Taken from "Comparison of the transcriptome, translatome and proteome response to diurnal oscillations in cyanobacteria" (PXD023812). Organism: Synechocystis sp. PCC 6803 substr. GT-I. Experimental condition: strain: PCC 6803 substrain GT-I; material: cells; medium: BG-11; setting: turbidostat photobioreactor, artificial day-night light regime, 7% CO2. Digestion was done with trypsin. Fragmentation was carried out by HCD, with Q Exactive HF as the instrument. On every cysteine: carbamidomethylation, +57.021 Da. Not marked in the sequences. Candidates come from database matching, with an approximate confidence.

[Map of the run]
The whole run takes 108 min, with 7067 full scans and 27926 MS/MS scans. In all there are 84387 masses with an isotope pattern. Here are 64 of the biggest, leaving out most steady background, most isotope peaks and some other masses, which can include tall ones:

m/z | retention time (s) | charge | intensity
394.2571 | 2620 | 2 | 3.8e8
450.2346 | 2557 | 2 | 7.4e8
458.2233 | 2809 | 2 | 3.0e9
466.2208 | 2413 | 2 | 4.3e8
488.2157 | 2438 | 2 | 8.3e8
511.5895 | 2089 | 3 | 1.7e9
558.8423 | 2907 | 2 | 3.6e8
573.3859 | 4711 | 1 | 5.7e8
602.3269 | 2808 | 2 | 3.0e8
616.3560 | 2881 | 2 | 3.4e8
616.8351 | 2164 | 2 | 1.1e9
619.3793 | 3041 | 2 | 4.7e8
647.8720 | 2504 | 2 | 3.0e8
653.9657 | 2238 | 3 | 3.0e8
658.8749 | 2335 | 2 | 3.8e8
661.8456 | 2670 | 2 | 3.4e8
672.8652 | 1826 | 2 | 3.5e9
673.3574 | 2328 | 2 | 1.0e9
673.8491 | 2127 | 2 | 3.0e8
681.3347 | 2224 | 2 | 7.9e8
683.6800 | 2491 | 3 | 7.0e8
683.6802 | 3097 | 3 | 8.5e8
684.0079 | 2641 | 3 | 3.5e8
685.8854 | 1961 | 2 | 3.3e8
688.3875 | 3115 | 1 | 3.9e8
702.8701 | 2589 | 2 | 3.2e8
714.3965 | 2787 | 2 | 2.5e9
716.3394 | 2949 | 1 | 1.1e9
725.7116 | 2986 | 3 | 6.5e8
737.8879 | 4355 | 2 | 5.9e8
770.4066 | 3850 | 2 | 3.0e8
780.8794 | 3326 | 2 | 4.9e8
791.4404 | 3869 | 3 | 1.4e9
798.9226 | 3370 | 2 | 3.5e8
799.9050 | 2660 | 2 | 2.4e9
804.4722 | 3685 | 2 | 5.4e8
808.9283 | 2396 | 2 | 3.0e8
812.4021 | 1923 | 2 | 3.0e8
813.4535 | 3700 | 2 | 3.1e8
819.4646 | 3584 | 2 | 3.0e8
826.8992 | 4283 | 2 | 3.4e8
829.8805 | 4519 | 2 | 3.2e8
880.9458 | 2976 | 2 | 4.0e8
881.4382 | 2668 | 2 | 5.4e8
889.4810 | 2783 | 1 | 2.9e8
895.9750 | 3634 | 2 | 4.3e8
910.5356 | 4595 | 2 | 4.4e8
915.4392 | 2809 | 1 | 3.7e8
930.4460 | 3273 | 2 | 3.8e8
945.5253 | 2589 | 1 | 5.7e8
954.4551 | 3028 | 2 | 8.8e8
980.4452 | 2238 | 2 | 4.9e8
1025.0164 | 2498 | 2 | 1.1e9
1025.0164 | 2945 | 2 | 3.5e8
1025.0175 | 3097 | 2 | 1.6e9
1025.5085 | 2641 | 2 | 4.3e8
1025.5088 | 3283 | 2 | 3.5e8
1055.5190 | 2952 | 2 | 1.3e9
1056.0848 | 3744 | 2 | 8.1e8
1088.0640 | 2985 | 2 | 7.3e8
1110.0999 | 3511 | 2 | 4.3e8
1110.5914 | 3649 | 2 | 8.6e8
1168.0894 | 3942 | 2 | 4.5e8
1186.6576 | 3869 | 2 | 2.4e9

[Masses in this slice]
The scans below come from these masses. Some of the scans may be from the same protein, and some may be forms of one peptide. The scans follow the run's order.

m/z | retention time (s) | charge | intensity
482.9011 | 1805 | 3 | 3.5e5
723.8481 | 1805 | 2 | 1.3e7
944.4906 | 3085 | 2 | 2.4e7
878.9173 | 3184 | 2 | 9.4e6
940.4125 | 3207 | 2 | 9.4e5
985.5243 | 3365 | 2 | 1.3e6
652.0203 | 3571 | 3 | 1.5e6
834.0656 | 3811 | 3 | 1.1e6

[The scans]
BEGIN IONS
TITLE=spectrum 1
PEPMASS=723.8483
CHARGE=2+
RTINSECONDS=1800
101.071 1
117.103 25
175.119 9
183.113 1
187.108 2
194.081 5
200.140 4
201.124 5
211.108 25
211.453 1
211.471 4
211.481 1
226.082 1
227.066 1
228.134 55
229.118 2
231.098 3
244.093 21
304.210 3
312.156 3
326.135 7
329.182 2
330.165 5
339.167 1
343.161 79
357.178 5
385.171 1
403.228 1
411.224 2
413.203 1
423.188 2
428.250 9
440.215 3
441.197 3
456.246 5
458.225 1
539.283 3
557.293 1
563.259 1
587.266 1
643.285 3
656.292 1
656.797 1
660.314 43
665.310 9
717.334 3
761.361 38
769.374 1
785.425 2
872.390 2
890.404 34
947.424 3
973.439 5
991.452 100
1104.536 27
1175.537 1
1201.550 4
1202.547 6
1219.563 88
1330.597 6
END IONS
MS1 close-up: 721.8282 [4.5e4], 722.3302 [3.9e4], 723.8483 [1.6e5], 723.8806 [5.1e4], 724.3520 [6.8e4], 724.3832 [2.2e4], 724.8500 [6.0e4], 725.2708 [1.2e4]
Call: VQDITETPCVER (99%)
From: Acetolactate synthase small subunit (ilvH, Q55141)
Explained peaks: y1 (175.119), y3 (403.228), y4 (563.259), y5 (660.314), y6 (761.361), y7 (890.404), y8 (991.452), y9 (1104.536), y10 (1219.563), b2 (228.134), b3 (343.161), b4 (456.246), b5 (557.293), y5-NH3 (643.285), y7-H2O (872.390), y8-H2O (973.439), y10-H2O (1201.550), y10-NH3 (1202.547), y11-NH3 (1330.597), y11-H2O^2 (665.310), b2-NH3 (211.108), b3-NH3 (326.135), b5-H2O (539.283), b7-H2O (769.374), a2 (200.140), a4 (428.250), internal-DI-CO (201.124), internal-DI (229.118), internal-TE (231.098), internal-QD (244.093), internal-DIT-H2O (312.156), internal-DIT (330.165), internal-QDI (357.178), internal-QDIT (458.225), imm Q (101.071)

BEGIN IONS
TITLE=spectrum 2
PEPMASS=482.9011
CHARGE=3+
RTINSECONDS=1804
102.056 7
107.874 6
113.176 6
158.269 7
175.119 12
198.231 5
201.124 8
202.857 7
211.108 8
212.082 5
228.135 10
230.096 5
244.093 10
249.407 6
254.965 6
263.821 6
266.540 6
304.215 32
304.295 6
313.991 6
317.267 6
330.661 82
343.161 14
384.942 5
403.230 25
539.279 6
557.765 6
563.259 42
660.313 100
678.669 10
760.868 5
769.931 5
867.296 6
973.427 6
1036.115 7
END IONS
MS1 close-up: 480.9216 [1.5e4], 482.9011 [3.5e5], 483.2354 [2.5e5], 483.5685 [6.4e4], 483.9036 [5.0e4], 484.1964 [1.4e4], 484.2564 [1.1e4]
Same neutral mass as scan 1, at another charge and at about the same time. The peaks in common include scan 1's b2, b3, y1, y3, y4 and y5.
Call: VQDITETPCVER (99%)
From: Acetolactate synthase small subunit (ilvH, Q55141)
Explained peaks: y1 (175.119), y3 (403.230), y4 (563.259), y5 (660.313), y5^2 (330.661), b2 (228.135), b3 (343.161), b2-NH3 (211.108), b5-H2O (539.279), internal-QD (244.093), imm E (102.056)

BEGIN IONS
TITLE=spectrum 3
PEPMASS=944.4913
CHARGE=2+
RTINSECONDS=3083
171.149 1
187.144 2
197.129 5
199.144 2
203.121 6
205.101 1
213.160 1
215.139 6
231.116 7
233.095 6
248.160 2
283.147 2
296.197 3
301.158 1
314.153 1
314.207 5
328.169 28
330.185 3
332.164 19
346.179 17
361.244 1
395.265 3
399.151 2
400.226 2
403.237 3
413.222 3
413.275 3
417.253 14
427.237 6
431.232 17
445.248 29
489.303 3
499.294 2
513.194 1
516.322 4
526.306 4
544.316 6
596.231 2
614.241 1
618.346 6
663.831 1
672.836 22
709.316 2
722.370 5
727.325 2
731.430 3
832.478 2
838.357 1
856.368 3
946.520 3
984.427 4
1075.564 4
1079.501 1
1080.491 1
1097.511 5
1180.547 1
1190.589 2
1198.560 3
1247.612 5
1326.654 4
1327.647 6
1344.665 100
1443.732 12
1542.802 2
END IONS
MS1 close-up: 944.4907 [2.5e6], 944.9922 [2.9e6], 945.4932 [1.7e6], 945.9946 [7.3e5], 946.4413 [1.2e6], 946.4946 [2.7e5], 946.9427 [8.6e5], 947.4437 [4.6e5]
Call: ITMVVPGDENTIEQLTK (99%)
From: Acetolactate synthase small subunit (ilvH, Q55141)
Explained peaks: y2 (248.160), y3 (361.244), y4 (489.303), y5 (618.346), y6 (731.430), y7 (832.478), y8 (946.520), y9 (1075.564), y10 (1190.589), y11 (1247.612), y12 (1344.665), y12^2 (672.836), y13 (1443.732), y13^2 (722.370), y14 (1542.802), b2 (215.139), b3 (346.179), b4 (445.248), b5 (544.316), y12-H2O (1326.654), y12-NH3 (1327.647), y12-H2O^2 (663.831), b2-H2O (197.129), b3-H2O (328.169), b4-H2O (427.237), b5-H2O (526.306), a2 (187.144), a4 (417.253), a5 (516.322), internal-VV-CO (171.149), internal-VV (199.144), internal-MV-CO (203.121), internal-TM-CO (205.101), internal-MV (231.116), internal-TM (233.095), internal-VVP (296.197), internal-TMV-H2O (314.153), internal-MVV (330.185), internal-TMV (332.164), internal-PGDE (399.151), internal-TMVV (431.232), internal-PGDEN (513.194), internal-PGDENT (614.241)

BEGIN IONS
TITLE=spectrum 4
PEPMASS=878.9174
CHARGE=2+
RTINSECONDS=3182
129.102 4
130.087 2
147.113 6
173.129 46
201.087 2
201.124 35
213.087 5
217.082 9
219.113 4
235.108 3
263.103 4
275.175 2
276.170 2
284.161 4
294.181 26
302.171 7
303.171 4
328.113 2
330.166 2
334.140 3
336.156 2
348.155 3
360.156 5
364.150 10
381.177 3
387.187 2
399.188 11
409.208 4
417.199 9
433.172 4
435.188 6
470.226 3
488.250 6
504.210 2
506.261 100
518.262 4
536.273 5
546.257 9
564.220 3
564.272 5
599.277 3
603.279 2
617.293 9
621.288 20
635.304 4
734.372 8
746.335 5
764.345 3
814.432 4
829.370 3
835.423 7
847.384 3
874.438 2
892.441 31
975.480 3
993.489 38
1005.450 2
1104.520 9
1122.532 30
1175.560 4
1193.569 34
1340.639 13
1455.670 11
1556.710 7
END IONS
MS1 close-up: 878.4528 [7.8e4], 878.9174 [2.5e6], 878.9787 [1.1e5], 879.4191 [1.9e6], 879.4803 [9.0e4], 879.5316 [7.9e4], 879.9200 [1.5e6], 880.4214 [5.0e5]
Call: SLTDFAETGTIDPDFK (99%)
From: Slr1944 protein (slr1944, P74506)
Explained peaks: y1 (147.113), y2 (294.181), y3 (409.208), y4 (506.261), y5 (621.288), y6 (734.372), y7 (835.423), y8 (892.441), y9 (993.489), y10 (1122.532), y11 (1193.569), y12 (1340.639), y13 (1455.670), y14 (1556.710), b2 (201.124), b3 (302.171), b4 (417.199), b5 (564.272), b6 (635.304), b7 (764.345), y1-H2O (129.102), y1-NH3 (130.087), y2-H2O (276.170), y4-H2O (488.250), y5-H2O (603.279), y8-H2O (874.438), y9-H2O (975.480), y10-H2O (1104.520), y11-H2O (1175.560), b3-H2O (284.161), b4-H2O (399.188), b5-H2O (546.257), b6-H2O (617.293), b7-H2O (746.335), b8-H2O (847.384), b10-H2O (1005.450), a2 (173.129), a5 (536.273), internal-AE (201.087), internal-DP (213.087), internal-TD (217.082), internal-FA (219.113), internal-DF-CO (235.108), internal-DF (263.103), internal-DPD (328.113), internal-LTD (330.166), internal-DFA (334.140), internal-FAE (348.155), internal-PDF (360.156), internal-TDF (364.150), internal-GTID (387.187), internal-TDFA (435.188)

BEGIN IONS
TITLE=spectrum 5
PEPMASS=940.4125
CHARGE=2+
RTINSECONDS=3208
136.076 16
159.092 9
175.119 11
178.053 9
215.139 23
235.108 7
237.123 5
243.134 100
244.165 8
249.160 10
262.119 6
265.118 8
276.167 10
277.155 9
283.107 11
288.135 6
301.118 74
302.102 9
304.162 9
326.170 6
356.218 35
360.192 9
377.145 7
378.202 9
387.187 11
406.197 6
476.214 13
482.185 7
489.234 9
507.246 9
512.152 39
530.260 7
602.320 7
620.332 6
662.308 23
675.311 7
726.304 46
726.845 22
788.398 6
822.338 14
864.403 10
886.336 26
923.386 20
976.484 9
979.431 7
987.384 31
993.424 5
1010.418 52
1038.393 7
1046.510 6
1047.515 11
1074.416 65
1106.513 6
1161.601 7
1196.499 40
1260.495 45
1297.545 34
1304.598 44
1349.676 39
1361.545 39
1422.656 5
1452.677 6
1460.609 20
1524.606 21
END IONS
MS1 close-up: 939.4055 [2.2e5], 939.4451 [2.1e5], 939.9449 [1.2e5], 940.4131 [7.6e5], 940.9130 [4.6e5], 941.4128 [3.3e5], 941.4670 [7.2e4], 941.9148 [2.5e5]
Call: IEIYTWSTCPFCM[Oxidation]R (99%)
From: Probable glutaredoxin ssr2061 (ssr2061, P73492)
Explained peaks: y1 (175.119), y3 (482.185), y5 (726.304), y6 (886.336), y7 (987.384), y8 (1074.416), y9 (1260.495), y10 (1361.545), y11 (1524.606), b2 (243.134), b3 (356.218), b5 (620.332), y5-CH4SO (662.308), y6-CH4SO (822.338), y7-CH4SO (923.386), y8-CH4SO (1010.418), y9-CH4SO (1196.499), y10-CH4SO (1297.545), y11-CH4SO (1460.609), b5-H2O (602.320), b6-H2O (788.398), b8-H2O (976.484), a2 (215.139), internal-YT-CO (237.123), internal-IY-CO (249.160), internal-YT (265.118), internal-IY (277.155), internal-TW (288.135), internal-IYT-H2O (360.192), internal-IYT (378.202), internal-EIY (406.197), internal-TWST (476.214), internal-EIYT (507.246), imm Y (136.076), imm W (159.092)

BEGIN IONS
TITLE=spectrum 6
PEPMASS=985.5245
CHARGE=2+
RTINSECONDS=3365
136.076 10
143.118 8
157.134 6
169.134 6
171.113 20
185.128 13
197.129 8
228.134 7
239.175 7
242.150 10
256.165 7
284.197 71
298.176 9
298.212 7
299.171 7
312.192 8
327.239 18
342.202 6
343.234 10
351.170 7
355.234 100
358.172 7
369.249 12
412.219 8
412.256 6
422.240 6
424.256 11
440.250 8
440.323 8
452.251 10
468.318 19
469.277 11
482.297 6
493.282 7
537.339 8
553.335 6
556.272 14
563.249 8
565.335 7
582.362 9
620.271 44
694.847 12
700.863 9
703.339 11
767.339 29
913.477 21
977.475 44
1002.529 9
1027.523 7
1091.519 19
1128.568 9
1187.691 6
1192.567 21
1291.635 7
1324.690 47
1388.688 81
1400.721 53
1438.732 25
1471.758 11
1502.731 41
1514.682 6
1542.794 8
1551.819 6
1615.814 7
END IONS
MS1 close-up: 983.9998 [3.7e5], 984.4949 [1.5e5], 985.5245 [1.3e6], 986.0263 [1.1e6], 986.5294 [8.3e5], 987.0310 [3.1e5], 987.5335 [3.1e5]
Call: AVLAINPVTNPIFGPDGM[Oxidation]K (99%)
From: Slr1944 protein (slr1944, P74506)
Explained peaks: y3 (351.170), y5 (563.249), y6 (620.271), y7 (767.339), y9 (977.475), y10 (1091.519), y11 (1192.567), y12 (1291.635), y13 (1388.688), y13^2 (694.847), y14 (1502.731), y15 (1615.814), b2 (171.113), b3 (284.197), b4 (355.234), b5 (468.318), b6 (582.362), y6-CH4SO (556.272), y7-CH4SO (703.339), y9-CH4SO (913.477), y10-CH4SO (1027.523), y11-CH4SO (1128.568), y13-CH4SO (1324.690), y14-CH4SO (1438.732), y15-CH4SO (1551.819), b6-NH3 (565.335), a2 (143.118), a4 (327.239), a5 (440.323), internal-LA-CO (157.134), internal-PV-CO (169.134), internal-LA (185.128), internal-PV (197.129), internal-IN (228.134), internal-PVT (298.176), internal-LAI (298.212), internal-AIN (299.171), internal-NPVT (412.219), internal-LAIN (412.256), internal-INPV (424.256)

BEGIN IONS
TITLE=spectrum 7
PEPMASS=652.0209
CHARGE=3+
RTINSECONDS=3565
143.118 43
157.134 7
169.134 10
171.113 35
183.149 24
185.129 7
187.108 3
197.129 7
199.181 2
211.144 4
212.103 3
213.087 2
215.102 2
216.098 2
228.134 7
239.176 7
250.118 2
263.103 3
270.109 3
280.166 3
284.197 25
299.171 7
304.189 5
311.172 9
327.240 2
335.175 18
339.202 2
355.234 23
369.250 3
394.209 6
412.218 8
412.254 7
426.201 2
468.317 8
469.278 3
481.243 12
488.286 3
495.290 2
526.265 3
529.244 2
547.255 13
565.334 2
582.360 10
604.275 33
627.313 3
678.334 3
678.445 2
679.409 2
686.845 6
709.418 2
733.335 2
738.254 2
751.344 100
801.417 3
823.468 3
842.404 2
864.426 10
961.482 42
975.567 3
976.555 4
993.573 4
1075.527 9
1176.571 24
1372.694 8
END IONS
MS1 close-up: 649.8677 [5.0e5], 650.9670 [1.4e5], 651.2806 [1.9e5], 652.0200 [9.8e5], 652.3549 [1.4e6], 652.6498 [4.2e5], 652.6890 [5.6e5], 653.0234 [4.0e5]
Relative to scan 6, this peptide measures about 15.99 Da lighter. The peaks in common include that scan's b2, b3, b4, b5 and b6. Moved by the same mass: that scan's y3 to 335.175, y5 to 547.255, y6 to 604.275, y7 to 751.344, y9 to 961.482.
Call: AVLAINPVTNPIFGPDGMK (99%)
From: Slr1944 protein (slr1944, P74506)
Explained peaks: y3 (335.175), y5 (547.255), y6 (604.275), y7 (751.344), y8 (864.426), y9 (961.482), y9^2 (481.243), y10 (1075.527), y11 (1176.571), y13 (1372.694), y13^2 (686.845), b2 (171.113), b3 (284.197), b4 (355.234), b5 (468.317), b6 (582.360), b7 (679.409), b10 (993.573), y5-H2O (529.244), y7-H2O (733.335), y13-NH3^2 (678.334), b6-NH3 (565.334), b10-H2O (975.567), b10-NH3 (976.555), a2 (143.118), a4 (327.240), internal-LA-CO (157.134), internal-PV-CO (169.134), internal-PI-CO (183.149), internal-LA (185.129), internal-PV (197.129), internal-PI (211.144), internal-NP (212.103), internal-PD (213.087), internal-TN (216.098), internal-IN (228.134), internal-GPD (270.109), internal-AIN (299.171), internal-NPV (311.172), internal-NPVT (412.218), internal-LAIN (412.254), internal-PIFGPD (627.313)

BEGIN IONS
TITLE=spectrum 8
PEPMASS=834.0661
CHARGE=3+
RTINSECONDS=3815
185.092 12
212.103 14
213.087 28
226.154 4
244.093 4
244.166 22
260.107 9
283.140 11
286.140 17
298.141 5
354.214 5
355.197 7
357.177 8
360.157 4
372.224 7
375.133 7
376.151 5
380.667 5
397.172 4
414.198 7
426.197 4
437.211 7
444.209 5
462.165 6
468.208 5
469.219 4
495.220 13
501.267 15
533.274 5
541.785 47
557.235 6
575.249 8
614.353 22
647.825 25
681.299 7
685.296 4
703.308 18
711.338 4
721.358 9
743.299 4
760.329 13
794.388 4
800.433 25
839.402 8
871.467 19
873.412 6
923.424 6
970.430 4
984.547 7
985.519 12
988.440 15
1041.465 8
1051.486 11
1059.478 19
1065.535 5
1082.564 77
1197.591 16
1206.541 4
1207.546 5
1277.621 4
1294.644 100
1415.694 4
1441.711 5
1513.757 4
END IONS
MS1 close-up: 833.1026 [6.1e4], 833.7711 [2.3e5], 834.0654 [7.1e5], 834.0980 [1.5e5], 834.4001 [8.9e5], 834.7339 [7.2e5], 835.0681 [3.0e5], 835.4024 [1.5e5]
Call: MQDSLQGLDAFPDPNAWLEQPK (99%)
From: Slr1944 protein (slr1944, P74506)
Explained peaks: y2 (244.166), y3 (372.224), y4 (501.267), y5 (614.353), y6 (800.433), y7 (871.467), y8 (985.519), y9 (1082.564), y9^2 (541.785), y10 (1197.591), y11 (1294.644), y11^2 (647.825), y12 (1441.711), y12^2 (721.358), b2 (260.107), b3 (375.133), b4 (462.165), b5 (575.249), b6 (703.308), b7 (760.329), b8 (873.412), b9 (988.440), b10 (1059.478), b11 (1206.541), y2-H2O (226.154), y3-H2O (354.214), y3-NH3 (355.197), y9-NH3 (1065.535), y9-NH3^2 (533.274), y11-NH3 (1277.621), b5-H2O (557.235), b6-H2O (685.296), b7-NH3 (743.299), b9-H2O (970.430), b10-H2O (1041.465), internal-PD-CO (185.092), internal-PN (212.103), internal-PD (213.087), internal-QD (244.093), internal-PNA (283.140), internal-GLD (286.140), internal-GLDA (357.177), internal-FPD (360.157), internal-QGLD (414.198), internal-QDSL (444.209), internal-PNAW (469.219), internal-PDPNA (495.220), internal-PDPNAW (681.299), b11 13C (1207.546)

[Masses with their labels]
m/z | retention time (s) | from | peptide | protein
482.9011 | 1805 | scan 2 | VQDITETPCVER | ilvH
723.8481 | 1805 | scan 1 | VQDITETPCVER | ilvH
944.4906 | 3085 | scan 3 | ITMVVPGDENTIEQLTK | ilvH
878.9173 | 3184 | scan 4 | SLTDFAETGTIDPDFK | Slr1944 protein (P74506)
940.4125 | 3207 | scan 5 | IEIYTWSTCPFCM[Oxidation]R | ssr2061
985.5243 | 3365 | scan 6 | AVLAINPVTNPIFGPDGM[Oxidation]K | Slr1944 protein (P74506)
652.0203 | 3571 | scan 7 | AVLAINPVTNPIFGPDGMK | Slr1944 protein (P74506)
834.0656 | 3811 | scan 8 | MQDSLQGLDAFPDPNAWLEQPK | Slr1944 protein (P74506)

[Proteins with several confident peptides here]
- Scans 1, 2 and 3: 2 peptides of Acetolactate synthase small subunit (ilvH, Q55141). These scans cover residues 46-62 and 73-84 of its 172 residues.
- Scans 4, 6, 7 and 8: 3 peptides of Slr1944 protein (slr1944, P74506). These scans cover residues 47-62, 277-298 and 393-411 of its 538 residues.